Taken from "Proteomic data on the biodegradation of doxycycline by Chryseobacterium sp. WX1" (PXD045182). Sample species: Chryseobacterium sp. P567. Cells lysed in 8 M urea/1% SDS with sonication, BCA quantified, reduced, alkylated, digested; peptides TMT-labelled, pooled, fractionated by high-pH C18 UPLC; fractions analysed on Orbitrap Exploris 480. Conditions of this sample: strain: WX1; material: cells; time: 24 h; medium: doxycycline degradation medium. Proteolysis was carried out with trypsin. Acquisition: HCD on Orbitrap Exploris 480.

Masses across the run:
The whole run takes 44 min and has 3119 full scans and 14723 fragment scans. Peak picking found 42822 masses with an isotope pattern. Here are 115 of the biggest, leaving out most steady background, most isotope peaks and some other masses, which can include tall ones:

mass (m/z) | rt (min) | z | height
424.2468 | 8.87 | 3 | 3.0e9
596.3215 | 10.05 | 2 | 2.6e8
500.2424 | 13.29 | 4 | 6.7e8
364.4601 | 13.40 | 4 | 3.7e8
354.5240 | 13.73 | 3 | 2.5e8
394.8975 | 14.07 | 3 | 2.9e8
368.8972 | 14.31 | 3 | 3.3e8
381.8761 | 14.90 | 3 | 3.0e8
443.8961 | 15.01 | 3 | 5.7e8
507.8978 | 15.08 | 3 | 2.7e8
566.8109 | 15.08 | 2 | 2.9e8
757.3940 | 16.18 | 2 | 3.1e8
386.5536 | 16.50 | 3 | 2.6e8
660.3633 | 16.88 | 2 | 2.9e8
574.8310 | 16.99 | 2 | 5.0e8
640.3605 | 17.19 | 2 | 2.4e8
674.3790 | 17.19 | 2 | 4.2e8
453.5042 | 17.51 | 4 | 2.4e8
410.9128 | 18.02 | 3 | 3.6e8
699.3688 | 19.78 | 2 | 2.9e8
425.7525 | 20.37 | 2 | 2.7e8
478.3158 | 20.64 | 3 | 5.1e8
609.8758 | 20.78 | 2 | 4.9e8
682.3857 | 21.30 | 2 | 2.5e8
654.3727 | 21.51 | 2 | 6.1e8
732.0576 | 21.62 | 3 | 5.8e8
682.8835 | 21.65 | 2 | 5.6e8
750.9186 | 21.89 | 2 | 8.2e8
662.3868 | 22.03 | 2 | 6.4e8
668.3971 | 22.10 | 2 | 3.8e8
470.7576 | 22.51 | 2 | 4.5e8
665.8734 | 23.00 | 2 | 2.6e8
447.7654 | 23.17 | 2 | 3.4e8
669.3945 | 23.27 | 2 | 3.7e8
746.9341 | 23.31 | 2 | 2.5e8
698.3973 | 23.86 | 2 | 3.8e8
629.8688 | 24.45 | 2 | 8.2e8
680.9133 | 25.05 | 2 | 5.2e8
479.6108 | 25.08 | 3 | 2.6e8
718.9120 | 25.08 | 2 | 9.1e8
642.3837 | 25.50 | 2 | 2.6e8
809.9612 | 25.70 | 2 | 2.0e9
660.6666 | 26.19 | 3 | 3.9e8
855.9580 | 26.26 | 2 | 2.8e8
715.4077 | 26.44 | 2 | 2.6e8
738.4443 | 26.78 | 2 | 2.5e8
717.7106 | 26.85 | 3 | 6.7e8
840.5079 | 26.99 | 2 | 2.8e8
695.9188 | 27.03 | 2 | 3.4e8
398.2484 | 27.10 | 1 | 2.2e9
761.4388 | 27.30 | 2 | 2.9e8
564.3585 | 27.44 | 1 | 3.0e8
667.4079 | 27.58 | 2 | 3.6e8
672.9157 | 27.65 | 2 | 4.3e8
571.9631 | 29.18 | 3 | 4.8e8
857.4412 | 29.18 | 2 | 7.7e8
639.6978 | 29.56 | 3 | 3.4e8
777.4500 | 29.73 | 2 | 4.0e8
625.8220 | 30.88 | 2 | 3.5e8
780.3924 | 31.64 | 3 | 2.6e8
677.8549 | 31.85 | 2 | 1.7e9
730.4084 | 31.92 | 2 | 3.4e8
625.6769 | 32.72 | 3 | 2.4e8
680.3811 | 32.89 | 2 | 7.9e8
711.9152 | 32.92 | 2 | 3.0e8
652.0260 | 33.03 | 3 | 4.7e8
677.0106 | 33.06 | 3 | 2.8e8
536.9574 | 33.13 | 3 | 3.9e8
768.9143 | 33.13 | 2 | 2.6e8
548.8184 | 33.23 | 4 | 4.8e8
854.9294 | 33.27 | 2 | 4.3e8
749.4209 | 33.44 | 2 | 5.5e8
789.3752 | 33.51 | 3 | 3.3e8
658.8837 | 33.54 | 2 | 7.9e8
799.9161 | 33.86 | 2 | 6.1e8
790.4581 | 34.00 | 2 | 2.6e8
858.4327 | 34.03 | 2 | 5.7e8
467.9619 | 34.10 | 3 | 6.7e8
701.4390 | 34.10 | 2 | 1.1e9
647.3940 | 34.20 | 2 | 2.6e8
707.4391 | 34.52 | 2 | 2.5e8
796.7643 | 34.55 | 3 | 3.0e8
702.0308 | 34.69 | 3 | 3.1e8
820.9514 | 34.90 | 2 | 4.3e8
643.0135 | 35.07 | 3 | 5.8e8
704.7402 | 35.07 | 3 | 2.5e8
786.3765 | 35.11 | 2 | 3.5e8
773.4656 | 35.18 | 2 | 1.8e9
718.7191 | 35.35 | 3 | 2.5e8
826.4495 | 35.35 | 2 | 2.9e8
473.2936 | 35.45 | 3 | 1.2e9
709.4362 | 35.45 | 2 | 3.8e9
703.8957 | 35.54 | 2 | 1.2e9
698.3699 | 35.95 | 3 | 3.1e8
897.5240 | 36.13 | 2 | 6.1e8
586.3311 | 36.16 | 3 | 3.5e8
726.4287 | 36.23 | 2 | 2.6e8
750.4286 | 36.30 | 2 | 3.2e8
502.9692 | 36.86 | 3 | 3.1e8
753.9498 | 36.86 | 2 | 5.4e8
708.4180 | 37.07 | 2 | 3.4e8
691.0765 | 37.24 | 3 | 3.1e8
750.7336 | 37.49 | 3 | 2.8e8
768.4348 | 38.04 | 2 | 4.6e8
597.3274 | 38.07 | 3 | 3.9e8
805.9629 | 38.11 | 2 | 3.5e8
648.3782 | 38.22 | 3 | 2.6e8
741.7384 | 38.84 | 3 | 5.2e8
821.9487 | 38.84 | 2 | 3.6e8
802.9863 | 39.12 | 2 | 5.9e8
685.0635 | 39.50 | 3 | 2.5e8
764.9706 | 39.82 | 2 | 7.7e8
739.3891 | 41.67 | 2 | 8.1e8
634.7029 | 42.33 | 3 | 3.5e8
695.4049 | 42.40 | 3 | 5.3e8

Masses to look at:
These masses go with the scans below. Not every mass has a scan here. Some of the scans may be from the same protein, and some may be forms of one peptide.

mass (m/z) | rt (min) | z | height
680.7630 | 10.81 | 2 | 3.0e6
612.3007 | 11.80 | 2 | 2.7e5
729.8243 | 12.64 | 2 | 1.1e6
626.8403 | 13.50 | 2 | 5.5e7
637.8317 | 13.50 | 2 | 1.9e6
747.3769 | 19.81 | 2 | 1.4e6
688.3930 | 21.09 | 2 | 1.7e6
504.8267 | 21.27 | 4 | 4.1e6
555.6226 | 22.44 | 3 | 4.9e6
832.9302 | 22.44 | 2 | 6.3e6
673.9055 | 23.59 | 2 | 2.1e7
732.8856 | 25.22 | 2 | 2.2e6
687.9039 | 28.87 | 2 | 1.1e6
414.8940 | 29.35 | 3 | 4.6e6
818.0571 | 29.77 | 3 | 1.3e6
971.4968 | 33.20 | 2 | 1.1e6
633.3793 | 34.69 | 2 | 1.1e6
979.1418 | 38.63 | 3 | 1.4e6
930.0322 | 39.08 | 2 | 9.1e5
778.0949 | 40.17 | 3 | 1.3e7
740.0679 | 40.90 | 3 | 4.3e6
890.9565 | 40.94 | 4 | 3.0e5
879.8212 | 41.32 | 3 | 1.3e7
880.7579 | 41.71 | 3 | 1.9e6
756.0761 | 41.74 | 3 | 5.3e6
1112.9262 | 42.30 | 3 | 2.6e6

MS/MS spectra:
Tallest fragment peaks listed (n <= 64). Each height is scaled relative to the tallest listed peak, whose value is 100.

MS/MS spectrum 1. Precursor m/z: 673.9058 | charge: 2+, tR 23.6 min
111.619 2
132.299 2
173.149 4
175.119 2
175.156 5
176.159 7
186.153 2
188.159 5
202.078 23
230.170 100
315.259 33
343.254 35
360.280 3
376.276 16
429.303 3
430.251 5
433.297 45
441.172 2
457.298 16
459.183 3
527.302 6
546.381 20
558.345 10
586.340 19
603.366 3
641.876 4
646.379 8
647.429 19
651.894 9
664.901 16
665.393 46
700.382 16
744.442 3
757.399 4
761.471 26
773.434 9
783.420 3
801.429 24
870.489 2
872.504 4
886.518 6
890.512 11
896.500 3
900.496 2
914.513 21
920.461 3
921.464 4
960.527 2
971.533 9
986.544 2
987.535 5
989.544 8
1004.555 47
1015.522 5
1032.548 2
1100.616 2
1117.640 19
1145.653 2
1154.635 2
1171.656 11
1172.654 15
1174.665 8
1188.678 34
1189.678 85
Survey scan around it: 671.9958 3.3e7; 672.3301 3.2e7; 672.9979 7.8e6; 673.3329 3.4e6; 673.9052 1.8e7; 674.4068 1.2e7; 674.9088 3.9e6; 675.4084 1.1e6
Identified fragments: [(376.276, "y1 +K[+229.1629]"), (433.297, "y2 +G"), (546.381, "y3 +I"), (647.429, "y4 +T"), (761.471, "y5 +N"), (890.512, "y6 +E"), (1004.555, "y7 +N"), (343.254, "b1 +[+229.1629]-I"), (457.298, "b2 +N"), (586.340, "b3 +E"), (700.382, "b4 +N"), (801.429, "b5 +T"), (914.513, "b6 +I"), (971.533, "b7 +G"), (744.442, "y5-NH3"), (872.504, "y6-H2O"), (986.544, "y7-H2O"), (987.535, "y7-NH3"), (783.420, "b5-H2O"), (896.500, "b6-H2O"), (315.259, "a1"), (429.303, "a2"), (558.345, "a3"), (773.434, "a5"), (886.518, "a6"), (664.901, "parent-H2O^2"), (665.393, "parent-NH3^2"), (459.183, "int NENT"), (230.170, "whole tag")]
Putative peptide: [+229.1629]-INENTIGK[+229.1629]
Assignment confidence: high
Protein: DNA translocase FtsK (EU348_22085, A0A411DTH7, Chryseobacterium indologenes)

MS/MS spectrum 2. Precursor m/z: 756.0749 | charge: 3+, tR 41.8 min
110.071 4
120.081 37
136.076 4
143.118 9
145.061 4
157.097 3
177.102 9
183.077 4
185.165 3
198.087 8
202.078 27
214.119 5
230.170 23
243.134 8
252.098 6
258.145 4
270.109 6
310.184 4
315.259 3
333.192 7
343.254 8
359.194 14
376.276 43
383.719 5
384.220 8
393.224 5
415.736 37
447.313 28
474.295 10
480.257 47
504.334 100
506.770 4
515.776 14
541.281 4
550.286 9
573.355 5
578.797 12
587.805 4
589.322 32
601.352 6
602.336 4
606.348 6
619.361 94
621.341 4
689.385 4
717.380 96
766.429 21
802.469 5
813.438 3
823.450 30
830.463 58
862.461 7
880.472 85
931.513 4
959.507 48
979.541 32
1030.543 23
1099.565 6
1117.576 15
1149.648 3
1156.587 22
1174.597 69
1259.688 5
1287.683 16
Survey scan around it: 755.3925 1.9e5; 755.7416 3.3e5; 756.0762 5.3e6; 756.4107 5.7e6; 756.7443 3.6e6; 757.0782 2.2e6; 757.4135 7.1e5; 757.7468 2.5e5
Identified fragments: [(376.276, "y1 +K[+229.1629]"), (447.313, "y2 +A"), (504.334, "y3 +G"), (619.361, "y4 +N[+0.9840]"), (310.184, "y4^2"), (766.429, "y5 +F"), (383.719, "y5^2"), (823.450, "y6 +G"), (880.472, "y7 +G"), (979.541, "y8 +V"), (1149.648, "y10 +GI"), (343.254, "b1 +[+229.1629]-I"), (474.295, "b2 +M"), (589.322, "b3 +D"), (717.380, "b4 +Q"), (830.463, "b5 +L"), (959.507, "b6 +E"), (1030.543, "b7 +A"), (1117.576, "b8 +S"), (1174.597, "b9 +G"), (1287.683, "b10 +I"), (601.352, "y4-H2O"), (602.336, "y4-NH3"), (813.438, "b5-NH3"), (1099.565, "b8-H2O"), (1156.587, "b9-H2O"), (315.259, "a1"), (689.385, "a4"), (802.469, "a5"), (931.513, "a6"), (1259.688, "a10"), (145.061, "int SG"), (157.097, "int VG"), (214.119, "int VGG"), (243.134, "int LE"), (258.145, "int SGI"), (120.081, "imm F"), (230.170, "whole tag")]
Putative peptide: [+229.1629]-IMDQLEASGIVGGFN[+0.9840]GAK[+229.1629]
Assignment confidence: high
Protein: DNA translocase FtsK (EU348_22085, A0A411DTH7, Chryseobacterium indologenes)

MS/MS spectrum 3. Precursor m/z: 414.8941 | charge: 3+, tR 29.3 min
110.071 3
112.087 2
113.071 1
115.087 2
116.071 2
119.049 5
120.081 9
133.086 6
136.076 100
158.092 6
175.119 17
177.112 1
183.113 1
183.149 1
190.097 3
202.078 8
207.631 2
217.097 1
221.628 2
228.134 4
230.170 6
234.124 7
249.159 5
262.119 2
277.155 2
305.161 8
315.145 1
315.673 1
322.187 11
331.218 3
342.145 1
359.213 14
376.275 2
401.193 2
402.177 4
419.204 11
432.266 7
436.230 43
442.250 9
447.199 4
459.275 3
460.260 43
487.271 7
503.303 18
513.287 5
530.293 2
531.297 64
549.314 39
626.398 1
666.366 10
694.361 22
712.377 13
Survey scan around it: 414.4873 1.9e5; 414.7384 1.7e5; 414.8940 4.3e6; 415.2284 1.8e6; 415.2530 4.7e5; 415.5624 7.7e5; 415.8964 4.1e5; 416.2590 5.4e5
Identified fragments: [(175.119, "y1 +R"), (322.187, "y2 +F"), (436.230, "y3 +N"), (549.314, "y4 +L"), (712.377, "y5 +Y"), (359.213, "b1 +[+229.1629]-E"), (460.260, "b2 +T"), (531.297, "b3 +A"), (694.361, "b4 +Y"), (158.092, "y1-NH3"), (305.161, "y2-NH3"), (419.204, "y3-NH3"), (442.250, "b2-H2O"), (513.287, "b3-H2O"), (331.218, "a1"), (432.266, "a2"), (503.303, "a3"), (666.366, "a4"), (228.134, "int LN"), (234.124, "int NF-CO"), (249.159, "int YL-CO"), (262.119, "int NF"), (277.155, "int YL"), (112.087, "imm R-NH3"), (120.081, "imm F"), (136.076, "imm Y"), (230.170, "whole tag")]
Putative peptide: [+229.1629]-ETAYLNFR
Assignment confidence: high
Protein: Efflux transporter outer membrane subunit (EU348_22150, A0A411DTT7, Chryseobacterium indologenes)

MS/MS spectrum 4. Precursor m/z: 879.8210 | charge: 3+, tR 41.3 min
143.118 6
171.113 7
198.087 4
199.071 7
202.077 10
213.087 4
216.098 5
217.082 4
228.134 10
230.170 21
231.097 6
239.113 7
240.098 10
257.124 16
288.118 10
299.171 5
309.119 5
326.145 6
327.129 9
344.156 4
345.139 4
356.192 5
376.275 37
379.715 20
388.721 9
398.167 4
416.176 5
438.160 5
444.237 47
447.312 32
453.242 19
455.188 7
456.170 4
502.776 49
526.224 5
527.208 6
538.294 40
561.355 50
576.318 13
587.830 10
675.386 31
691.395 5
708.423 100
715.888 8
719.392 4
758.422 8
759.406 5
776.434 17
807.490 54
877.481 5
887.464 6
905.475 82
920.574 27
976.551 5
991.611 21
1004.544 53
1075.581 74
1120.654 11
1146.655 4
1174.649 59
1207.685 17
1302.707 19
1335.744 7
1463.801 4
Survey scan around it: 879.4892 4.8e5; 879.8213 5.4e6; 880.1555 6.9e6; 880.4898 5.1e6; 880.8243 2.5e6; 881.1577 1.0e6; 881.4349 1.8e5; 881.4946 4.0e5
Identified fragments: [(376.275, "y1 +K[+229.1629]"), (447.312, "y2 +A"), (561.355, "y3 +N"), (708.423, "y4 +F"), (807.490, "y5 +V"), (920.574, "y6 +L"), (991.611, "y7 +A"), (1120.654, "y8 +E"), (1207.685, "y9 +S"), (1335.744, "y10 +Q"), (1463.801, "y11 +Q"), (576.318, "b4"), (675.386, "b5 +V"), (776.434, "b6 +T"), (905.475, "b7 +E"), (1004.544, "b8 +V"), (1075.581, "b9 +A"), (1174.649, "b10 +V"), (1302.707, "b11 +Q"), (691.395, "y4-NH3"), (758.422, "b6-H2O"), (887.464, "b7-H2O"), (877.481, "a7"), (976.551, "a8"), (1146.655, "a10"), (143.118, "int VA-CO"), (171.113, "int VA"), (198.087, "int QS-H2O"), (199.071, "int SE-H2O"), (213.087, "int TE-H2O"), (216.098, "int QS"), (217.082, "int SE"), (228.134, "int VQ"), (231.097, "int TE"), (257.124, "int QQ"), (288.118, "int SEA"), (299.171, "int AVQ"), (326.145, "int QQS-H2O"), (327.129, "int QSE-H2O"), (344.156, "int QQS"), (345.139, "int QSE"), (356.192, "int VQQ"), (416.176, "int QSEA"), (230.170, "whole tag")]
Putative peptide: [+229.1629]-TSGTVTEVAVQQSEALVFNAK[+229.1629]
Assignment confidence: high
Protein: Efflux transporter outer membrane subunit (EU348_22150, A0A411DTT7, Chryseobacterium indologenes)

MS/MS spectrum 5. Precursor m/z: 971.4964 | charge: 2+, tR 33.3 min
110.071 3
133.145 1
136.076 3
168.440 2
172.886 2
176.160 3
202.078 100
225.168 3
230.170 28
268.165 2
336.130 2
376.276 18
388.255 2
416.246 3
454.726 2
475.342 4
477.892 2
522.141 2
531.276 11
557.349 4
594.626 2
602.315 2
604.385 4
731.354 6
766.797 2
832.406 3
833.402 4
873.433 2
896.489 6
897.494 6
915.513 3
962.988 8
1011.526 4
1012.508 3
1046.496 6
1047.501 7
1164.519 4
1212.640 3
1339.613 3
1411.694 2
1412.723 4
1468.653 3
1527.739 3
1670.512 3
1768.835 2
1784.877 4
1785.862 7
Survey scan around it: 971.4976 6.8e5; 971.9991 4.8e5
Identified fragments: [(376.276, "y1 +K[+229.1629]"), (475.342, "y2 +V"), (604.385, "y3 +E"), (896.489, "y5 +YE"), (1011.526, "y6 +D"), (1411.694, "y10"), (416.246, "b1 +[+229.1629]-W"), (531.276, "b2 +D"), (602.315, "b3 +A"), (731.354, "b4 +E"), (832.406, "b5 +T"), (1046.496, "b7 +VD"), (388.255, "a1"), (962.988, "parent-NH3^2"), (136.076, "imm Y"), (230.170, "whole tag"), (897.494, "y5 M+1"), (1047.501, "b7 M+1")]
Putative peptide: [+229.1629]-WDAETVDYEEVK[+229.1629]
Assignment confidence: high
Protein: Uncharacterized protein (EG352_09295, A0A1Z3W3B6, Chryseobacterium indologenes)

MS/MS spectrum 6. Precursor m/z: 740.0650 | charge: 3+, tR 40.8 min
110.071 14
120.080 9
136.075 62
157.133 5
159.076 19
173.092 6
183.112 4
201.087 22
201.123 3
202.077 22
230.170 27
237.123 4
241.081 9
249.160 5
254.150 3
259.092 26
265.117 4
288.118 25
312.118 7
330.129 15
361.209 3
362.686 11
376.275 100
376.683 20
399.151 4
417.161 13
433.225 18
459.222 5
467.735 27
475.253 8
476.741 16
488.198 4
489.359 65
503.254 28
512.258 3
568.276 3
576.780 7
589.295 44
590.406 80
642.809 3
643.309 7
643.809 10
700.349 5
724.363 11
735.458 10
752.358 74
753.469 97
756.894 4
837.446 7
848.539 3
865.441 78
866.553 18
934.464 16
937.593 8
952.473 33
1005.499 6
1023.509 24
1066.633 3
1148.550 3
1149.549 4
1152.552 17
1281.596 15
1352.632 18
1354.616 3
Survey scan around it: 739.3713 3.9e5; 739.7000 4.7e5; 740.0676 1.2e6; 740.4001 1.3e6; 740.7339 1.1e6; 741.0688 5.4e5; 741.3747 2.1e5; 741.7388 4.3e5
Identified fragments: [(376.275, "y1 +K[+229.1629]"), (489.359, "y2 +I"), (590.406, "y3 +T"), (753.469, "y4 +Y"), (866.553, "y5 +I"), (937.593, "y6 +A"), (1066.633, "y7 +E"), (361.209, "b1 +[+229.1629]-M"), (475.253, "b2 +N"), (589.295, "b3 +N"), (752.358, "b4 +Y"), (865.441, "b5 +I"), (952.473, "b6 +S"), (1023.509, "b7 +A"), (1152.552, "b8 +E"), (1281.596, "b9 +E"), (1352.632, "b10 +A"), (735.458, "y4-H2O"), (848.539, "y5-H2O"), (934.464, "b6-H2O"), (1005.499, "b7-H2O"), (724.363, "a4"), (837.446, "a5"), (159.076, "int SA"), (173.092, "int AE-CO"), (183.112, "int IS-H2O"), (201.087, "int AE"), (201.123, "int IS"), (237.123, "int YT-CO"), (241.081, "int EE-H2O"), (259.092, "int EE"), (265.117, "int YT"), (288.118, "int SAE"), (312.118, "int AEE-H2O"), (330.129, "int AEE"), (417.161, "int SAEE"), (136.075, "imm Y"), (230.170, "whole tag")]
Putative peptide: [+229.1629]-MNNYISAEEAIYTIK[+229.1629]
Assignment confidence: high
Protein: Acetyl-CoA hydrolase/transferase family protein (EU348_15525, A0A411DQA6, Chryseobacterium indologenes)

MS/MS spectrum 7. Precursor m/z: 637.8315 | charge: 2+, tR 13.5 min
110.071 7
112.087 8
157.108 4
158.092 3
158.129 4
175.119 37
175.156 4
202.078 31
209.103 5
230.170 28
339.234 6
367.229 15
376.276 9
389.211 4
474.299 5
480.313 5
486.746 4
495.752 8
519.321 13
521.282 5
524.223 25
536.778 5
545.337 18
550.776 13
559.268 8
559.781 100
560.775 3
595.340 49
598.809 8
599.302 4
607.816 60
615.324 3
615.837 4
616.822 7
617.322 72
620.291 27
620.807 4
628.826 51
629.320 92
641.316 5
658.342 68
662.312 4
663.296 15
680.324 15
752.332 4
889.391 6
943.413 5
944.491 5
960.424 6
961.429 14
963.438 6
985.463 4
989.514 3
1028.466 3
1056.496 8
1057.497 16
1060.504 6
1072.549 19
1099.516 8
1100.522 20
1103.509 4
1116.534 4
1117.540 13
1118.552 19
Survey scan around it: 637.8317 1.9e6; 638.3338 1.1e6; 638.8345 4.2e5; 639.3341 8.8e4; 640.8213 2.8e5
Identified fragments: [(175.119, "y1 +R"), (521.282, "y4 +AFQ"), (658.342, "y5 +H"), (367.229, "b1 +[+229.1629]-H"), (480.313, "b2 +L"), (617.322, "b3 +D[+21.9819]"), (486.746, "b6^2 +HAF"), (550.776, "b7^2 +Q"), (157.108, "y1-H2O"), (158.092, "y1-NH3"), (641.316, "y5-NH3"), (339.234, "a1"), (628.826, "parent-H2O^2"), (629.320, "parent-NH3^2"), (110.071, "imm H"), (112.087, "imm R-NH3"), (230.170, "whole tag")]
Putative peptide: [+229.1629]-HLDHAFQR, carrying a sodium ion in place of a proton (+21.982 Da) at an undetermined site
Assignment confidence: fairly high
Protein: Ribosome-recycling factor (frr, A0A411DTN5, Chryseobacterium indologenes)

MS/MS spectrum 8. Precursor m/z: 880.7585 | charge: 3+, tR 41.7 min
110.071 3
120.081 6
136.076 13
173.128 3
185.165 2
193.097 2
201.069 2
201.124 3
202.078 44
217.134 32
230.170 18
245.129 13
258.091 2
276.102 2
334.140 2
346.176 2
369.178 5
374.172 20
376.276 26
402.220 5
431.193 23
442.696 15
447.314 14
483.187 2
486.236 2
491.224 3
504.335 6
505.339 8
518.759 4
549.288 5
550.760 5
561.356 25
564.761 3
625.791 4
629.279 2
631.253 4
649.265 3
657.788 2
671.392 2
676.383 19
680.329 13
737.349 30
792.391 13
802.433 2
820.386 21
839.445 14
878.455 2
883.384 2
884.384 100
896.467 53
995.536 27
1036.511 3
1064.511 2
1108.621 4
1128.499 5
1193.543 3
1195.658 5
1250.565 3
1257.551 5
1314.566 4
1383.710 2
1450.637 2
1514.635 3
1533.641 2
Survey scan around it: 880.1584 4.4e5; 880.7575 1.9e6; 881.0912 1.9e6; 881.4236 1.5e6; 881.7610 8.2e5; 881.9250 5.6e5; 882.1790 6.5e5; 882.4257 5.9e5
Identified fragments: [(376.276, "y1 +K[+229.1629]"), (447.314, "y2 +A"), (561.356, "y3 +N"), (676.383, "y4 +D"), (839.445, "y5 +Y"), (896.467, "y6 +G"), (995.536, "y7 +V"), (1108.621, "y8 +I"), (1195.658, "y9 +S"), (1383.710, "y11 +GM"), (402.220, "b2 +[+229.1629]-GD"), (549.288, "b3 +F"), (680.329, "b4 +M"), (737.349, "b5 +G"), (884.384, "b6 +M[+15.9949]"), (1128.499, "b8 +PF"), (1257.551, "b9 +E"), (1314.566, "b10 +G"), (878.455, "y6-H2O"), (820.386, "b6-CH4SO"), (1064.511, "b8-CH4SO"), (1193.543, "b9-CH4SO"), (1250.565, "b10-CH4SO"), (1514.635, "b12-H2O"), (173.128, "int SI-CO"), (201.124, "int SI"), (217.134, "int PF-CO"), (245.129, "int PF"), (258.091, "int GMS-H2O"), (276.102, "int GMS"), (334.140, "int FEG"), (374.172, "int PFE"), (431.193, "int PFEG"), (649.265, "int PFEGMS"), (120.081, "imm F"), (136.076, "imm Y"), (230.170, "whole tag")]
Putative peptide: [+229.1629]-GDFMGM[+15.9949]PFEGMSIVGYDNAK[+229.1629]
Assignment confidence: high
Protein: DUF1579 domain-containing protein (EU348_19245, A0A411DS50, Chryseobacterium indologenes)

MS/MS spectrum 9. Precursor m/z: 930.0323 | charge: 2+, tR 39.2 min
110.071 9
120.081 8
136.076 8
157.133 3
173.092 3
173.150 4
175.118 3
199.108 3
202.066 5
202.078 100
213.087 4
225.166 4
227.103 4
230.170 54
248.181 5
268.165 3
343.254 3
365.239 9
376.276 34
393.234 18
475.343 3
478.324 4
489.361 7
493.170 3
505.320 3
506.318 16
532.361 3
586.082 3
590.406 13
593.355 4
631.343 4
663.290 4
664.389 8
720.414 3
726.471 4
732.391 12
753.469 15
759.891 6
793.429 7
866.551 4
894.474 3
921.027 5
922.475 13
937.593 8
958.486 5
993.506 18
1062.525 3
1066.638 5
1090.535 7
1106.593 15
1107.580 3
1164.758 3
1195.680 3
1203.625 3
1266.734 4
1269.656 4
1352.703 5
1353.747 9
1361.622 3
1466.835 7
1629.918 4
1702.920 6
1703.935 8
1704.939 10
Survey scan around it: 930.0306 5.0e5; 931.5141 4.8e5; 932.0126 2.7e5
Compared with scan 6, this peptide measures about 359.12 Da lighter. Recurring here: scan 6's y1, y2, y3, y4, y5, y6 and y7. Shifted by that mass: that scan's b4 to 393.234 (b1 here), b5 to 506.318 (b2 here), b6 to 593.355 (b3 here), b7 to 664.389 (b4 here), b8 to 793.429 (b5 here).
Identified fragments: [(376.276, "y1 +K[+229.1629]"), (489.361, "y2 +I"), (590.406, "y3 +T"), (753.469, "y4 +Y"), (866.551, "y5 +I"), (937.593, "y6 +A"), (1066.638, "y7 +E"), (1195.680, "y8 +E"), (1353.747, "y10 +SA"), (1466.835, "y11 +I"), (393.234, "b1 +[+229.1629]-Y"), (506.318, "b2 +I"), (593.355, "b3 +S"), (664.389, "b4 +A"), (793.429, "b5 +E"), (922.475, "b6 +E"), (993.506, "b7 +A"), (1106.593, "b8 +I"), (1269.656, "b9 +Y"), (1352.703, "b10-H2O"), (365.239, "a1"), (478.324, "a2"), (894.474, "a6"), (921.027, "parent-H2O^2"), (136.076, "imm Y"), (230.170, "whole tag")]
Putative peptide: [+229.1629]-YISAEEAIYTIK[+229.1629]
Assignment confidence: high
Protein: Acetyl-CoA hydrolase/transferase family protein (EU348_15525, A0A411DQA6, Chryseobacterium indologenes)

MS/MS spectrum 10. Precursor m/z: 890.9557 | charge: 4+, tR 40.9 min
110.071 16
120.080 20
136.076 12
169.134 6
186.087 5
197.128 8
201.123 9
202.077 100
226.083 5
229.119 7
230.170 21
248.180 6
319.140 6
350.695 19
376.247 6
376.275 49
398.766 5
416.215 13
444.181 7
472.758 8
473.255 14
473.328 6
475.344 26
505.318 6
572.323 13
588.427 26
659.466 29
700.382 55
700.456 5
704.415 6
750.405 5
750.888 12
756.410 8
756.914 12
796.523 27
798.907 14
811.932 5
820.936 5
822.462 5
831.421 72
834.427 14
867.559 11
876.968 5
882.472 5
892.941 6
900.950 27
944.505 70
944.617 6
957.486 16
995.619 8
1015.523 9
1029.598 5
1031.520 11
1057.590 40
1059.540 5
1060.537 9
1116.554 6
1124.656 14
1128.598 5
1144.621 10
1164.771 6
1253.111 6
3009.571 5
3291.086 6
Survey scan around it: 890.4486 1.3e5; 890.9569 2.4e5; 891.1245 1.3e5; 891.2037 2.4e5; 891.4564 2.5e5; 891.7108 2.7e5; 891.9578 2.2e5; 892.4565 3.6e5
Identified fragments: [(376.275, "y1 +K[+229.1629]"), (475.344, "y2 +V"), (588.427, "y3 +I"), (659.466, "y4 +A"), (796.523, "y5 +H"), (398.766, "y5^2"), (867.559, "y6 +A"), (995.619, "y7 +Q"), (1124.656, "y8 +E"), (756.410, "y11^2 +NC[+57.0215]I"), (820.936, "y12^2 +E"), (900.950, "y13^2 +C[+57.0215]"), (957.486, "y14^2 +I"), (1059.540, "y16^2 +GF"), (1116.554, "y17^2 +N"), (473.255, "b2 +[+229.1629]-NE"), (572.323, "b3 +V"), (700.382, "b4 +Q"), (831.421, "b5 +M"), (944.505, "b6 +L"), (1057.590, "b7 +I"), (1144.621, "b8 +S"), (811.932, "y12-H2O^2"), (1029.598, "a7"), (186.087, "int GQ"), (201.123, "int IS"), (229.119, "int EV"), (319.140, "int NGF"), (110.071, "imm H"), (120.080, "imm F"), (230.170, "whole tag"), (756.914, "y11^2 M+1")]
Putative peptide: [+229.1629]-NEVQMLISGQNGFIC[+57.0215]ENC[+57.0215]IEQAHAIVK[+229.1629]
Assignment confidence: high
Protein: ATP-dependent Clp protease ATP-binding subunit ClpX (clpX, A0AAJ1R5V8, Chryseobacterium gambrini)

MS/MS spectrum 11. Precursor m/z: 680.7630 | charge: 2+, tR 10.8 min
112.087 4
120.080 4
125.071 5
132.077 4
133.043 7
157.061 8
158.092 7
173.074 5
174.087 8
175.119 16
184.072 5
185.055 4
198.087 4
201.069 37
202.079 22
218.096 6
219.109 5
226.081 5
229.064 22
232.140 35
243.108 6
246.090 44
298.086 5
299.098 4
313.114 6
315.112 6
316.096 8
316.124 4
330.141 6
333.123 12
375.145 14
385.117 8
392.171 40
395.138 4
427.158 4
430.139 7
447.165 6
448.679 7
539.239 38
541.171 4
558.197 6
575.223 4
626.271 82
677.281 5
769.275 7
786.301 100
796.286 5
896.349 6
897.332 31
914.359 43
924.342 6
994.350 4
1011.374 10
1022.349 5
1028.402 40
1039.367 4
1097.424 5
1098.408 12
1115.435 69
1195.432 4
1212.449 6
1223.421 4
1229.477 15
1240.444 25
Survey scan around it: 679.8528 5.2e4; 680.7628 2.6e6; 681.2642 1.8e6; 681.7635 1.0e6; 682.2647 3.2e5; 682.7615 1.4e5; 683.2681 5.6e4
Identified fragments: [(175.119, "y1 +R"), (232.140, "y2 +G"), (392.171, "y3 +C[+57.0215]"), (539.239, "y4 +F"), (626.271, "y5 +S"), (786.301, "y6 +C[+57.0215]"), (914.359, "y7 +Q"), (1028.402, "y8 +N"), (1115.435, "y9 +S"), (1229.477, "y10 +N"), (246.090, "b2 +MN"), (333.123, "b3 +S"), (447.165, "b4 +N"), (575.223, "b5 +Q"), (158.092, "y1-NH3"), (375.145, "y3-NH3"), (769.275, "y6-NH3"), (896.349, "y7-H2O"), (897.332, "y7-NH3"), (448.679, "y7-H2O^2"), (1011.374, "y8-NH3"), (1097.424, "y9-H2O"), (1098.408, "y9-NH3"), (1212.449, "y10-NH3"), (229.064, "b2-NH3"), (315.112, "b3-H2O"), (316.096, "b3-NH3"), (430.139, "b4-NH3"), (558.197, "b5-NH3"), (218.096, "a2"), (243.108, "int NQ"), (316.124, "int NSN"), (330.141, "int SNQ"), (395.138, "int C[+57.0215]SF"), (112.087, "imm R-NH3"), (120.080, "imm F"), (133.043, "imm C(cam)")]
Putative peptide: MNSNQC[+57.0215]SFC[+57.0215]GR
Assignment confidence: high
Protein: ATP-dependent Clp protease ATP-binding subunit ClpX (clpX, A0AAJ1R5V8, Chryseobacterium gambrini)

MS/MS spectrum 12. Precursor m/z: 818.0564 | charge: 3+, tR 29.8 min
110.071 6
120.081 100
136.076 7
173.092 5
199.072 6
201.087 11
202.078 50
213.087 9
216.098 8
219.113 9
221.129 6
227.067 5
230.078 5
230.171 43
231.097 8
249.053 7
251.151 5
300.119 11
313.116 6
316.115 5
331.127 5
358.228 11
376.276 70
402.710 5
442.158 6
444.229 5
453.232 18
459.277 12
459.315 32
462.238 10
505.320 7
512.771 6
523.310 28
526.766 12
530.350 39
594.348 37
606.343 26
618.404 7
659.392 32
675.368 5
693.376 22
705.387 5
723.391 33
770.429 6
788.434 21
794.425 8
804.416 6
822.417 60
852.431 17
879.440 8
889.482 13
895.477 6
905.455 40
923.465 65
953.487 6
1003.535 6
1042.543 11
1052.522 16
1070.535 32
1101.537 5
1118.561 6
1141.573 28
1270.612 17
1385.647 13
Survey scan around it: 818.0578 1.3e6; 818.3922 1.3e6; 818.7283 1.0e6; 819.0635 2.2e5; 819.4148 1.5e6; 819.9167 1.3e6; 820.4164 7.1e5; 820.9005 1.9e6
Identified fragments: [(376.276, "y1 +K[+229.1629]"), (523.310, "y2 +M[+15.9949]"), (594.348, "y3 +A"), (723.391, "y4 +E"), (852.431, "y5 +E"), (953.487, "y6 +T"), (358.228, "b1 +[+229.1629]-Q"), (459.277, "b2 +T"), (606.343, "b3 +F"), (693.376, "b4 +S"), (822.417, "b5 +E"), (923.465, "b6 +T"), (1070.535, "b7 +F"), (1141.573, "b8 +A"), (1270.612, "b9 +E"), (1385.647, "b10 +N[+0.9840]"), (459.315, "y2-CH4SO"), (530.350, "y3-CH4SO"), (659.392, "y4-CH4SO"), (788.434, "y5-CH4SO"), (889.482, "y6-CH4SO"), (675.368, "b4-H2O"), (804.416, "b5-H2O"), (905.455, "b6-H2O"), (1052.522, "b7-H2O"), (794.425, "a5"), (895.477, "a6"), (1042.543, "a7"), (173.092, "int AE-CO"), (201.087, "int AE"), (213.087, "int ET-H2O"), (216.098, "int NT"), (219.113, "int FA"), (230.078, "int N[+0.9840]N"), (231.097, "int ET"), (313.116, "int N[+0.9840]NT-H2O"), (316.115, "int AEN[+0.9840]"), (331.127, "int N[+0.9840]NT"), (120.081, "imm F"), (230.171, "whole tag")]
Putative peptide: [+229.1629]-QTFSETFAEN[+0.9840]NTEEAM[+15.9949]K[+229.1629]
Assignment confidence: fairly high
Could also be: [+229.1629]-QTFSETFAENN[+0.9840]TEEAM[+15.9949]K[+229.1629] (very low)
Protein: GNAT family N-acetyltransferase (EG352_03140, A0AAD0YSX5, Chryseobacterium indologenes)

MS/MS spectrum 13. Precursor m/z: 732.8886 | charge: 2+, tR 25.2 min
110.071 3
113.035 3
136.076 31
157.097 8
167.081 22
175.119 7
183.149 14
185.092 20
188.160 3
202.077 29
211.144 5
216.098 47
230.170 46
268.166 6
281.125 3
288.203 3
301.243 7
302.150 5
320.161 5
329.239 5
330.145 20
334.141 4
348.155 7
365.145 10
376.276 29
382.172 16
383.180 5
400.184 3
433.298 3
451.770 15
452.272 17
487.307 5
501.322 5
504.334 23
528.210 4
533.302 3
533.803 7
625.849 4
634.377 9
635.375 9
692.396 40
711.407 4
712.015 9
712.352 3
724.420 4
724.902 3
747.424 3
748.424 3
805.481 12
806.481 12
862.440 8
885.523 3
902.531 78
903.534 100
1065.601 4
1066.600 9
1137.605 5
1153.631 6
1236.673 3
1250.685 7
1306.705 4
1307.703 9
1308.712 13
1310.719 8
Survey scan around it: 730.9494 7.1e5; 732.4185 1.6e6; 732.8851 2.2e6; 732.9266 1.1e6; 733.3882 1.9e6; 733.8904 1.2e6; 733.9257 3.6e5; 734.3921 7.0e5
Identified fragments: [(376.276, "y1 +K[+229.1629]"), (504.334, "y2 +Q"), (635.375, "y3 +M"), (692.396, "y4 +G"), (805.481, "y5 +L"), (902.531, "y6 +P"), (451.770, "y6^2"), (1065.601, "y7 +Y"), (533.302, "y7^2"), (216.098, "b2 +TN"), (400.184, "b4 +PS"), (487.307, "y2-NH3"), (382.172, "b4-H2O"), (268.166, "int PLG"), (330.145, "int PSY-H2O"), (348.155, "int PSY"), (136.076, "imm Y"), (230.170, "whole tag"), (452.272, "y6^2 M+1"), (806.481, "y5 M+1")]
Putative peptide: TNPSYPLGMQK[+229.1629]
Assignment confidence: high
Protein: Tricorn protease homolog (EU348_13715, A0A411DP80, Chryseobacterium indologenes)

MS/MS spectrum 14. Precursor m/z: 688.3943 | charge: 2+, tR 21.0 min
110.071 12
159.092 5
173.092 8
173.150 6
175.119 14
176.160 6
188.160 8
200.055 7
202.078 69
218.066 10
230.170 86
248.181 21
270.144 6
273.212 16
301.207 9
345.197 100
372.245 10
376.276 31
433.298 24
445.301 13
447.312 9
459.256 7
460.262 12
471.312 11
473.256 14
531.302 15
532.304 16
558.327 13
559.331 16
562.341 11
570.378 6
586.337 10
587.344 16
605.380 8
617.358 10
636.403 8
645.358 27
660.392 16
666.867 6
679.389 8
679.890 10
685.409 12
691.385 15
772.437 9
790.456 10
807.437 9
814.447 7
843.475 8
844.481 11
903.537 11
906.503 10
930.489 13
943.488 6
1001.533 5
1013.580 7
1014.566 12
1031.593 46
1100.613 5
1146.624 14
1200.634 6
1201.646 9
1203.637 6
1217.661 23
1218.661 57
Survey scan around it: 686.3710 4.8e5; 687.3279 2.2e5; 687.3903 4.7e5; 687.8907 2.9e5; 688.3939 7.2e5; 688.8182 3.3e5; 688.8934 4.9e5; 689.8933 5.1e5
Identified fragments: [(376.276, "y1 +K[+229.1629]"), (447.312, "y2 +A"), (562.341, "y3 +D"), (691.385, "y4 +E"), (790.456, "y5 +V"), (586.337, "b3 +[+229.1629]-VQE"), (685.409, "b4 +V"), (814.447, "b5 +E"), (772.437, "y5-H2O"), (679.389, "parent-H2O^2"), (679.890, "parent-NH3^2"), (230.170, "whole tag")]
Putative peptide: [+229.1629]-VQEVEDAK[+229.1629]
Assignment confidence: medium
Protein: Peptidase (EU348_10510, A0A411DMJ3, Chryseobacterium indologenes), if the peptide is right

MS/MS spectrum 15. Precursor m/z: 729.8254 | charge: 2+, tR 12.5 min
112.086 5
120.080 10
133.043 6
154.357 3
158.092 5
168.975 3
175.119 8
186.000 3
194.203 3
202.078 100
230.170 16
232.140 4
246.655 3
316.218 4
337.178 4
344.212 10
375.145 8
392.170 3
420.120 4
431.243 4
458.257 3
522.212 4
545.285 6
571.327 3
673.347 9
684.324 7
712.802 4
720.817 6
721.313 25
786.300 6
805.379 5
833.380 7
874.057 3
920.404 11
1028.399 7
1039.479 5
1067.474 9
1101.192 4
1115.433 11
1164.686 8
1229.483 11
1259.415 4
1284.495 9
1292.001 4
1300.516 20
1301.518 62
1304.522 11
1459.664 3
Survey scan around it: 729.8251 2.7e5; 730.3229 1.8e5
Compared with scan 11, this peptide measures about 98.12 Da heavier. Shared peaks include that scan's y1, y2, y3, y6, y8 and y9. Shifted by that mass: that scan's b2 to 344.212 (b1 here), b3 to 431.243 (b2 here), b4 to 545.285 (b3 here), b5 to 673.347 (b4 here).
Identified fragments: [(175.119, "y1 +R"), (232.140, "y2 +G"), (392.170, "y3 +C[+57.0215]"), (786.300, "y6 +C[+57.0215]SF"), (1028.399, "y8 +NQ"), (1115.433, "y9 +S"), (344.212, "b1 +[+229.1629]-N"), (431.243, "b2 +S"), (545.285, "b3 +N"), (673.347, "b4 +Q"), (833.380, "b5 +C[+57.0215]"), (920.404, "b6 +S"), (1067.474, "b7 +F"), (158.092, "y1-NH3"), (375.145, "y3-NH3"), (522.212, "y4-NH3"), (316.218, "a1"), (805.379, "a5"), (1039.479, "a7"), (720.817, "parent-H2O^2"), (721.313, "parent-NH3^2"), (112.086, "imm R-NH3"), (120.080, "imm F"), (133.043, "imm C(cam)"), (230.170, "whole tag")]
Putative peptide: [+229.1629]-NSNQC[+57.0215]SFC[+57.0215]GR
Assignment confidence: high
Protein: ATP-dependent Clp protease ATP-binding subunit ClpX (clpX, A0AAJ1R5V8, Chryseobacterium gambrini)

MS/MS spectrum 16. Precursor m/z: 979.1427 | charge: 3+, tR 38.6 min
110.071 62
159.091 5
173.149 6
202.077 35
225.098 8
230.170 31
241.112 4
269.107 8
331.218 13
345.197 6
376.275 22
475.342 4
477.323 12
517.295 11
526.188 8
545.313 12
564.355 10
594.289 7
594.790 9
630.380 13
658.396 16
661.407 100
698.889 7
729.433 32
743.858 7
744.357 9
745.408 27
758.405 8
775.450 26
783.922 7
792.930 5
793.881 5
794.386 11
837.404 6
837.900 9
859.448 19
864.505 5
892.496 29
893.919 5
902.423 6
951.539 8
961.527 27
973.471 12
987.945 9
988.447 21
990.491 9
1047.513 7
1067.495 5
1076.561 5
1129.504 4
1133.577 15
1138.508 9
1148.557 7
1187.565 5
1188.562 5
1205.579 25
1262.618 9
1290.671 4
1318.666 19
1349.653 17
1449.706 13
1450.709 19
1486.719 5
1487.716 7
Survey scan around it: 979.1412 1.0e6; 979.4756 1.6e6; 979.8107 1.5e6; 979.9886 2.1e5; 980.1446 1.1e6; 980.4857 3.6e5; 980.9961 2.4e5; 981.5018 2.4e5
Identified fragments: [(376.275, "y1 +K[+229.1629]"), (477.323, "y2 +T"), (564.355, "y3 +S"), (661.407, "y4 +P"), (775.450, "y5 +N"), (961.527, "y6 +W"), (1076.561, "y7 +D"), (1133.577, "y8 +G"), (1262.618, "y9 +E"), (1349.653, "y10 +S"), (1486.719, "y11 +H"), (743.858, "y11^2"), (973.471, "y16^2"), (331.218, "b1 +[+229.1629]-T"), (517.295, "b2 +W"), (630.380, "b3 +I"), (745.408, "b4 +D"), (859.448, "b5 +N"), (990.491, "b6 +M"), (1047.513, "b7 +G"), (1148.557, "b8 +T"), (1205.579, "b9 +G"), (1318.666, "b10 +I"), (1449.706, "b11 +M"), (793.881, "b12^2 +H"), (837.404, "b13^2 +S"), (987.945, "b16^2 +EGD"), (1187.565, "b9-H2O"), (1188.562, "b9-NH3"), (1129.504, "b18-NH3^2"), (1290.671, "a10"), (225.098, "int HS"), (241.112, "int MH-CO"), (269.107, "int MH"), (110.071, "imm H"), (159.091, "imm W"), (230.170, "whole tag"), (744.357, "y11^2 M+1"), (837.900, "b13^2 M+1"), (1450.709, "b11 M+1"), (1487.716, "y11 M+1")]
Putative peptide: [+229.1629]-TWIDNMGTGIMHSEGDWNPSTK[+229.1629]
Assignment confidence: high
Protein: DUF1579 domain-containing protein (EU348_19245, A0A411DS50, Chryseobacterium indologenes)

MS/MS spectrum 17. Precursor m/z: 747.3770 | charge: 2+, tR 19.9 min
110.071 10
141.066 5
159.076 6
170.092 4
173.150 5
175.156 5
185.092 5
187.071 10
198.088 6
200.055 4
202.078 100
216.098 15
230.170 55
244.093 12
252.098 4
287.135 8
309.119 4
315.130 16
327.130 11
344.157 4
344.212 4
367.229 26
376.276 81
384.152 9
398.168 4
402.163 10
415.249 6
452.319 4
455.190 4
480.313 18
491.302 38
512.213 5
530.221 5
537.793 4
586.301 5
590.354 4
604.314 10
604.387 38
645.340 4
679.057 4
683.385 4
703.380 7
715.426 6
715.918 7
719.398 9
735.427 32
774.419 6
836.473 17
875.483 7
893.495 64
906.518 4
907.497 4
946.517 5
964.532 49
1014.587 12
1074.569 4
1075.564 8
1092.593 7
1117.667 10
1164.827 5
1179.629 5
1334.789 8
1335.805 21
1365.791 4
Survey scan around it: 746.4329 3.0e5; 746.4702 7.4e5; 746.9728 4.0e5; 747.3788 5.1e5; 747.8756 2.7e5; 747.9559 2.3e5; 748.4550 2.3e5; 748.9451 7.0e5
Identified fragments: [(376.276, "y1 +K[+229.1629]"), (491.302, "y2 +D"), (604.387, "y3 +L"), (735.427, "y4 +M"), (836.473, "y5 +T"), (893.495, "y6 +G"), (964.532, "y7 +A"), (1092.593, "y8 +Q"), (1179.629, "y9 +S"), (187.071, "b2 +AD"), (315.130, "b3 +Q"), (402.163, "b4 +S"), (530.221, "b5 +Q"), (875.483, "y6-H2O"), (946.517, "y7-H2O"), (1075.564, "y8-NH3"), (537.793, "y8-H2O^2"), (645.340, "y10-H2O^2"), (384.152, "b4-H2O"), (512.213, "b5-H2O"), (159.076, "a2"), (287.135, "a3"), (198.088, "int QS-H2O"), (216.098, "int QS"), (244.093, "int DQ"), (344.157, "int QSQ"), (230.170, "whole tag")]
Putative peptide: ADQSQAGTMLDK[+229.1629]
Assignment confidence: high
Protein: DNA translocase FtsK (EU348_22085, A0A411DTH7, Chryseobacterium indologenes)

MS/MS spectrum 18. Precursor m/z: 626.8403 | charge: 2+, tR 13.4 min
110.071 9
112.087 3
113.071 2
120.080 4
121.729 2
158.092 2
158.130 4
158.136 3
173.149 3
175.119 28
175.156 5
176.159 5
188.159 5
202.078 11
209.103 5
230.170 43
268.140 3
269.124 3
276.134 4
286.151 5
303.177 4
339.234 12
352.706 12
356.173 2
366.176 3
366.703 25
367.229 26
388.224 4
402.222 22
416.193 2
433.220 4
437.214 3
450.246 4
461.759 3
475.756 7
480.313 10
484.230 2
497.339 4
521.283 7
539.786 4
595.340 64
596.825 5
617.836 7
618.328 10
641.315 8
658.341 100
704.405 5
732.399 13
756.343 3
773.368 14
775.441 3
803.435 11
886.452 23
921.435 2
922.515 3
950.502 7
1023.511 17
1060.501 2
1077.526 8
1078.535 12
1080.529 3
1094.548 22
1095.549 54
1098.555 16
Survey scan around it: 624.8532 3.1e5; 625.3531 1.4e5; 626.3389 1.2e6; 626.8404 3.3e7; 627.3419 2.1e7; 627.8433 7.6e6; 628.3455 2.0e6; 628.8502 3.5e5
Against scan 7, the neutral mass is about 21.98 Da lighter. Recurring here: that scan's b1, b2, y1, y4 and y5. Moved by the same mass, divided by the ion's charge: that scan's b3 to 595.340, b6^2 to 475.756, b7^2 to 539.786.
Identified fragments: [(175.119, "y1 +R"), (303.177, "y2 +Q"), (450.246, "y3 +F"), (521.283, "y4 +A"), (658.341, "y5 +H"), (773.368, "y6 +D"), (886.452, "y7 +L"), (367.229, "b1 +[+229.1629]-H"), (480.313, "b2 +L"), (595.340, "b3 +D"), (732.399, "b4 +H"), (366.703, "b4^2"), (803.435, "b5 +A"), (402.222, "b5^2"), (950.502, "b6 +F"), (475.756, "b6^2"), (539.786, "b7^2 +Q"), (158.092, "y1-NH3"), (286.151, "y2-NH3"), (433.220, "y3-NH3"), (641.315, "y5-NH3"), (756.343, "y6-NH3"), (339.234, "a1"), (704.405, "a4"), (775.441, "a5"), (922.515, "a6"), (617.836, "parent-H2O^2"), (618.328, "parent-NH3^2"), (209.103, "int HA"), (276.134, "int FQ"), (356.173, "int HAF"), (366.176, "int LDH"), (437.214, "int LDHA"), (484.230, "int HAFQ"), (110.071, "imm H"), (112.087, "imm R-NH3"), (120.080, "imm F"), (230.170, "whole tag")]
Putative peptide: [+229.1629]-HLDHAFQR
Assignment confidence: high
Protein: Ribosome-recycling factor (frr, A0A411DTN5, Chryseobacterium indologenes)

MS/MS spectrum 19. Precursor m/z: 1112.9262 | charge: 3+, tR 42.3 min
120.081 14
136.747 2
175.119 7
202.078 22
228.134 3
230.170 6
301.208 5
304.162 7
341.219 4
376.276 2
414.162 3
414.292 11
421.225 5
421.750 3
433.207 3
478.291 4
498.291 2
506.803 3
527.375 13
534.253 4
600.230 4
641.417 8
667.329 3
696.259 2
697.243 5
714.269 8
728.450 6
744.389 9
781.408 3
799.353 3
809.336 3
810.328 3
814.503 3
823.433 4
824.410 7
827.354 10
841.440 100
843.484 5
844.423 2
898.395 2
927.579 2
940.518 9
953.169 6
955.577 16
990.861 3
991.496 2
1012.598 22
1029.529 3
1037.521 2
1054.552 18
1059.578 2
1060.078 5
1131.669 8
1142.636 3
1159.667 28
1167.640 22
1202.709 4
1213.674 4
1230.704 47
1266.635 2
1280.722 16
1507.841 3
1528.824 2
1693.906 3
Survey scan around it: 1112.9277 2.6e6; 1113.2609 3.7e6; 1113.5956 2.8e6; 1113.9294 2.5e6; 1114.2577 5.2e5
Identified fragments: [(175.119, "y1 +R"), (304.162, "y2 +E"), (433.207, "y3 +E"), (534.253, "y4 +T"), (744.389, "y6 +PL"), (841.440, "y7 +P"), (421.225, "y7^2"), (940.518, "y8 +V"), (1054.552, "y9 +N"), (1167.640, "y10 +L"), (1280.722, "y11 +I"), (1507.841, "y13 +NI"), (1693.906, "y15 +GE"), (301.208, "b1 +[+229.1629]-A"), (414.292, "b2 +I"), (527.375, "b3 +I"), (641.417, "b4 +N"), (728.450, "b5 +S"), (955.577, "b7 +NL"), (1012.598, "b8 +G"), (1159.667, "b9 +F"), (1230.704, "b10 +A"), (1528.824, "b13 +PSN"), (823.433, "y7-H2O"), (824.410, "y7-NH3"), (1037.521, "y9-NH3"), (1142.636, "b9-NH3"), (1213.674, "b10-NH3"), (927.579, "a7"), (1131.669, "a9"), (1202.709, "a10"), (228.134, "int IN"), (341.219, "int IIN"), (414.162, "int PSNN[+0.9840]"), (600.230, "int PSNN[+0.9840]GE"), (667.329, "int PPLTEE"), (120.081, "imm F"), (230.170, "whole tag")]
Putative peptide: [+229.1629]-AIINSNLGFAPSNN[+0.9840]GENIILNVPPLTEER
Assignment confidence: fairly high
Protein: Ribosome-recycling factor (frr, A0A411DTN5, Chryseobacterium indologenes)

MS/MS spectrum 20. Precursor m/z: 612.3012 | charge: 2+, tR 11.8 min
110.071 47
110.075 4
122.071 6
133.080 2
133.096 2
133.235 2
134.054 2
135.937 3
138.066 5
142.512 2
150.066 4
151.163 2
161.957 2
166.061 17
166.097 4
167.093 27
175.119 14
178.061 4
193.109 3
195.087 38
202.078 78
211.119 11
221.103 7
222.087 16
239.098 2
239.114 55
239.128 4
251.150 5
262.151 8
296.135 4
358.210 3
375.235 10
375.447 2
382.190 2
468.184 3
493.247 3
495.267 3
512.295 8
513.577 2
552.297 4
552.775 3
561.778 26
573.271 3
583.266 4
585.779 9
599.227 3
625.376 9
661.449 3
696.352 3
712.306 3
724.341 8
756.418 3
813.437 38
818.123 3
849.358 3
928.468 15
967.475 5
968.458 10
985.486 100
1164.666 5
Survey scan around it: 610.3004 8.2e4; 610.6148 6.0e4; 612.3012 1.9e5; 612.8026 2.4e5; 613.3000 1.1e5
Identified fragments: [(175.119, "y1 +R"), (262.151, "y2 +S"), (375.235, "y3 +I"), (512.295, "y4 +H"), (625.376, "y5 +I"), (756.418, "y6 +M"), (813.437, "y7 +G"), (928.468, "y8 +D"), (985.486, "y9 +G"), (493.247, "y9^2"), (561.778, "y10^2 +H"), (239.114, "b2 +TH"), (296.135, "b3 +G"), (468.184, "b5 +DG"), (599.227, "b6 +M"), (712.306, "b7 +I"), (358.210, "y3-NH3"), (495.267, "y4-NH3"), (967.475, "y9-H2O"), (968.458, "y9-NH3"), (552.775, "y10-H2O^2"), (221.103, "b2-H2O"), (211.119, "a2"), (167.093, "int HG-CO"), (195.087, "int HG"), (251.150, "int IH"), (382.190, "int MIH"), (110.071, "imm H")]
Putative peptide: THGDGMIHISR
Assignment confidence: high
Protein: Acetyl-CoA hydrolase/transferase family protein (EU348_15525, A0A411DQA6, Chryseobacterium indologenes)

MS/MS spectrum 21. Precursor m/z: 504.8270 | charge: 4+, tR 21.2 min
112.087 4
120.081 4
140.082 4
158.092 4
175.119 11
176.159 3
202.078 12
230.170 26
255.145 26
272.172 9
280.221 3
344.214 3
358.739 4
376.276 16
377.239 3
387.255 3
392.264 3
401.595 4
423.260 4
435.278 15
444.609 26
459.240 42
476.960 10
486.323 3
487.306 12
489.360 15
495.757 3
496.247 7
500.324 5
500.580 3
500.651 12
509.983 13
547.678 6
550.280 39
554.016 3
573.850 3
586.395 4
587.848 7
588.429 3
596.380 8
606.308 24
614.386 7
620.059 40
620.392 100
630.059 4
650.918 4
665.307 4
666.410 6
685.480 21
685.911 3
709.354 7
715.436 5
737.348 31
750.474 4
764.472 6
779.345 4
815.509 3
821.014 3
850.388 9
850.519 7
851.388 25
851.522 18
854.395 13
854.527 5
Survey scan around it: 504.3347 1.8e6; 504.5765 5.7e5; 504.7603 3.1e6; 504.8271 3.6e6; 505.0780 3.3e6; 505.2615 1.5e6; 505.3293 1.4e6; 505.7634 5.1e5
Identified fragments: [(376.276, "y1 +K[+229.1629]"), (489.360, "y2 +I"), (588.429, "y3 +V"), (685.480, "y4 +P"), (586.395, "y6^2 +K[+229.1629]E"), (650.918, "y7^2 +E"), (715.436, "y8^2 +E"), (358.739, "b2^2 +[+229.1629]-K[+229.1629]E"), (423.260, "b3^2 +E"), (401.595, "b4^3 +K[+229.1629]"), (666.410, "b5^2 +E"), (444.609, "b5^3"), (476.960, "b6^3 +P"), (764.472, "b7^2 +V"), (509.983, "b7^3"), (821.014, "b8^2 +I"), (547.678, "b8^3"), (500.324, "parent-H2O^4"), (230.170, "whole tag")]
Putative peptide: [+229.1629]-K[+229.1629]EEK[+229.1629]EPVIK[+229.1629]
Assignment confidence: high
Protein: Tricorn protease homolog (EU348_13715, A0A411DP80, Chryseobacterium indologenes)

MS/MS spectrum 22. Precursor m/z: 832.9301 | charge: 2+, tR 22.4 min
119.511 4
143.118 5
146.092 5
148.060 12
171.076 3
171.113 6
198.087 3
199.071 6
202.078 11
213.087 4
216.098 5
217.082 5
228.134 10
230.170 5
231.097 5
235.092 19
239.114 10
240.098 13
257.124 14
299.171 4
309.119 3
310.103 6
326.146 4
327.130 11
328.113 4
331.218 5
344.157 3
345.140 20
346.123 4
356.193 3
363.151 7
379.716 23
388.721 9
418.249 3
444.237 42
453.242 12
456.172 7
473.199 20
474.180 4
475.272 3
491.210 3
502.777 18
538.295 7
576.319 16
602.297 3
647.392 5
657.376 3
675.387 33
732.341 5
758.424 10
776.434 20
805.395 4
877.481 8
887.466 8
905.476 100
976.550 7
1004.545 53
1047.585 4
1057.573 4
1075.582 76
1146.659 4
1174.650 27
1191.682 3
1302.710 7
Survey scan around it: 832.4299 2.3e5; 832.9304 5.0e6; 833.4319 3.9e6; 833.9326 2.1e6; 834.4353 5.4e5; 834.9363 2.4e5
Against scan 4, this peptide measures about 972.60 Da lighter. Shared peaks include that scan's b4, b5, b6, b7, b8, b9, b10 and b11. Moved by the same mass: scan 4's y8 to 148.060 (y1 here), y9 to 235.092 (y2 here), y10 to 363.151 (y3 here), y11 to 491.210 (y4 here).
Identified fragments: [(148.060, "y1 +E"), (235.092, "y2 +S"), (363.151, "y3 +Q"), (491.210, "y4 +Q"), (331.218, "b1 +[+229.1629]-T"), (418.249, "b2 +S"), (475.272, "b3 +G"), (576.319, "b4 +T"), (675.387, "b5 +V"), (776.434, "b6 +T"), (905.476, "b7 +E"), (1004.545, "b8 +V"), (1075.582, "b9 +A"), (1174.650, "b10 +V"), (1302.710, "b11 +Q"), (217.082, "y2-H2O"), (345.140, "y3-H2O"), (346.123, "y3-NH3"), (473.199, "y4-H2O"), (474.180, "y4-NH3"), (657.376, "b5-H2O"), (758.424, "b6-H2O"), (887.466, "b7-H2O"), (1057.573, "b9-H2O"), (647.392, "a5"), (877.481, "a7"), (976.550, "a8"), (1047.585, "a9"), (1146.659, "a10"), (143.118, "int VA-CO"), (171.113, "int VA"), (198.087, "int QS-H2O"), (213.087, "int TE-H2O"), (216.098, "int QS"), (228.134, "int VQ"), (231.097, "int TE"), (257.124, "int QQ"), (299.171, "int AVQ"), (326.146, "int QQS-H2O"), (344.157, "int QQS"), (356.193, "int VQQ"), (230.170, "whole tag")]
Putative peptide: [+229.1629]-TSGTVTEVAVQQSE
Assignment confidence: high
Protein: Efflux transporter outer membrane subunit (EU348_22150, A0A411DTT7, Chryseobacterium indologenes)

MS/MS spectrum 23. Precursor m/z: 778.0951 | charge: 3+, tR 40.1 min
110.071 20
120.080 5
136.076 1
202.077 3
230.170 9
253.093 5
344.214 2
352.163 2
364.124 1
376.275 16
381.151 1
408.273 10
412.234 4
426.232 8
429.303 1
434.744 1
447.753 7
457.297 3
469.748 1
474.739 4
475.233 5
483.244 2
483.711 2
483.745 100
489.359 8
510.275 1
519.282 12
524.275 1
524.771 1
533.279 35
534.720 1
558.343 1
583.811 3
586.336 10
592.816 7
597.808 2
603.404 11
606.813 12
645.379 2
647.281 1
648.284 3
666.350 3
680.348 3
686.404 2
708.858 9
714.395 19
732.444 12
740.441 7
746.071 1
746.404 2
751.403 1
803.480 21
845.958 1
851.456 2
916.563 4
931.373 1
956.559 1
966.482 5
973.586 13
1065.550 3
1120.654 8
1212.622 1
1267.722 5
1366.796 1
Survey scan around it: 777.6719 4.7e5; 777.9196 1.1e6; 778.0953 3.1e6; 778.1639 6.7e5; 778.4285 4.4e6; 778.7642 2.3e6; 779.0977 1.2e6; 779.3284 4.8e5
Identified fragments: [(376.275, "y1 +K[+229.1629]"), (489.359, "y2 +L"), (603.404, "y3 +N"), (732.444, "y4 +E"), (803.480, "y5 +A"), (916.563, "y6 +I"), (973.586, "y7 +G"), (1120.654, "y8 +F"), (1267.722, "y9 +F"), (1366.796, "y10 +V"), (344.214, "b1 +[+229.1629]-N"), (457.297, "b2 +I"), (586.336, "b3 +E"), (714.395, "b4 +Q"), (851.456, "b5 +H"), (426.232, "b5^2"), (966.482, "b6 +D"), (483.745, "b6^2"), (1065.550, "b7 +V"), (533.279, "b7^2"), (1212.622, "b8 +F"), (606.813, "b8^2"), (680.348, "b9^2 +F"), (708.858, "b10^2 +G"), (956.559, "y7-NH3"), (474.739, "b6-H2O^2"), (475.233, "b6-NH3^2"), (524.275, "b7-H2O^2"), (524.771, "b7-NH3^2"), (597.808, "b8-H2O^2"), (429.303, "a2"), (558.343, "a3"), (686.404, "a4"), (253.093, "int HD"), (352.163, "int HDV"), (381.151, "int QHD"), (110.071, "imm H"), (120.080, "imm F"), (230.170, "whole tag")]
Putative peptide: [+229.1629]-NIEQHDVFFGIAENLK[+229.1629]
Assignment confidence: high
Protein: DUF1543 domain-containing protein (AOB46_03185, A0A0N0IYL0, Chryseobacterium indologenes)

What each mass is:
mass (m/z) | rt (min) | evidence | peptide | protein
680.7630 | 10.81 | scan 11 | MNSNQC[+57.0215]SFC[+57.0215]GR | clpX
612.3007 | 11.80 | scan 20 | THGDGMIHISR | Acetyl-CoA hydrolase/transferase family protein (A0A411DQA6)
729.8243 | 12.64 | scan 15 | [+229.1629]-NSNQC[+57.0215]SFC[+57.0215]GR | clpX
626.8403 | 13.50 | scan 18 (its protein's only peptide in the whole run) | [+229.1629]-HLDHAFQR | frr (rests on one peptide)
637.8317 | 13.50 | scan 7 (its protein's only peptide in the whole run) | [+229.1629]-HLDHAFQR and a sodium ion in place of a proton (+21.982 Da), position not fixed by the fragments | frr (rests on one peptide)
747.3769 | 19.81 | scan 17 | ADQSQAGTMLDK[+229.1629] | DNA translocase FtsK (A0A411DTH7)
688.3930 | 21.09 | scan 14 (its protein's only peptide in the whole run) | [+229.1629]-VQEVEDAK[+229.1629] (uncertain) | Peptidase (A0A411DMJ3), if the peptide is right (rests on one peptide)
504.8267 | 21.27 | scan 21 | [+229.1629]-K[+229.1629]EEK[+229.1629]EPVIK[+229.1629] | Tricorn protease homolog (A0A411DP80)
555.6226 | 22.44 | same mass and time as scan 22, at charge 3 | [+229.1629]-TSGTVTEVAVQQSE | Efflux transporter outer membrane subunit (A0A411DTT7)
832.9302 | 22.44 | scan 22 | [+229.1629]-TSGTVTEVAVQQSE | Efflux transporter outer membrane subunit (A0A411DTT7)
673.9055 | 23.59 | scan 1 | [+229.1629]-INENTIGK[+229.1629] | DNA translocase FtsK (A0A411DTH7)
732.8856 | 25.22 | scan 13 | TNPSYPLGMQK[+229.1629] | Tricorn protease homolog (A0A411DP80)
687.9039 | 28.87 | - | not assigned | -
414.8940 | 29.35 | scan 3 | [+229.1629]-ETAYLNFR | Efflux transporter outer membrane subunit (A0A411DTT7)
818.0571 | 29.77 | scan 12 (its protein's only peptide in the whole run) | [+229.1629]-QTFSETFAEN[+0.9840]NTEEAM[+15.9949]K[+229.1629] (site uncertain) | GNAT family N-acetyltransferase (A0AAD0YSX5) (rests on one peptide)
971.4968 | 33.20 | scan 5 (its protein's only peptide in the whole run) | [+229.1629]-WDAETVDYEEVK[+229.1629] | Uncharacterized protein (A0A1Z3W3B6) (rests on one peptide)
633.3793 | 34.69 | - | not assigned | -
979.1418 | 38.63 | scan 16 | [+229.1629]-TWIDNMGTGIMHSEGDWNPSTK[+229.1629] | DUF1579 domain-containing protein (A0A411DS50)
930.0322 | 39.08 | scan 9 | [+229.1629]-YISAEEAIYTIK[+229.1629] | Acetyl-CoA hydrolase/transferase family protein (A0A411DQA6)
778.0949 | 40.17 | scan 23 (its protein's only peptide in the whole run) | [+229.1629]-NIEQHDVFFGIAENLK[+229.1629] | DUF1543 domain-containing protein (A0A0N0IYL0) (rests on one peptide)
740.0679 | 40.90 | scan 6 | [+229.1629]-MNNYISAEEAIYTIK[+229.1629] | Acetyl-CoA hydrolase/transferase family protein (A0A411DQA6)
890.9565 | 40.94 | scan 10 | [+229.1629]-NEVQMLISGQNGFIC[+57.0215]ENC[+57.0215]IEQAHAIVK[+229.1629] | clpX
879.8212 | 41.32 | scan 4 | [+229.1629]-TSGTVTEVAVQQSEALVFNAK[+229.1629] | Efflux transporter outer membrane subunit (A0A411DTT7)
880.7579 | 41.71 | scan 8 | [+229.1629]-GDFMGM[+15.9949]PFEGMSIVGYDNAK[+229.1629] | DUF1579 domain-containing protein (A0A411DS50)
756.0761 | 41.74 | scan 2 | [+229.1629]-IMDQLEASGIVGGFN[+0.9840]GAK[+229.1629] | DNA translocase FtsK (A0A411DTH7)
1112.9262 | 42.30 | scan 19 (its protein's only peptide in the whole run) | [+229.1629]-AIINSNLGFAPSNN[+0.9840]GENIILNVPPLTEER | frr (rests on one peptide)

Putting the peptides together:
- Scans 1, 2 and 17: 3 peptides of DNA translocase FtsK (EU348_22085, A0A411DTH7, Chryseobacterium indologenes). These scans cover residues 50-61, 190-197 and 821-838 of its 859 residues.
- Scans 3, 4 and 22: 3 peptides of Efflux transporter outer membrane subunit (EU348_22150, A0A411DTT7, Chryseobacterium indologenes). These scans cover residues 218-238 and 372-379 of its 471 residues.
- Scans 6, 9 and 20: 3 peptides of Acetyl-CoA hydrolase/transferase family protein (EU348_15525, A0A411DQA6, Chryseobacterium indologenes). These scans cover residues 1-15 and 155-165 of its 424 residues.
- Scans 7, 18 and 19: 2 peptides of Ribosome-recycling factor (frr, A0A411DTN5, Chryseobacterium indologenes). These scans cover residues 21-28 and 83-111 of its 184 residues.
- Scans 8 and 16: 2 peptides of DUF1579 domain-containing protein (EU348_19245, A0A411DS50, Chryseobacterium indologenes). These scans cover residues 109-128 and 134-155 of its 213 residues.
- Scans 10, 11 and 15: 3 peptides of ATP-dependent Clp protease ATP-binding subunit ClpX (clpX, A0AAJ1R5V8, Chryseobacterium gambrini). These scans cover residues 1-11 and 14-40 of its 395 residues.
- Scans 13 and 21: 2 peptides of Tricorn protease homolog (EU348_13715, A0A411DP80, Chryseobacterium indologenes). These scans cover residues 500-510 and 561-569 of its 1056 residues.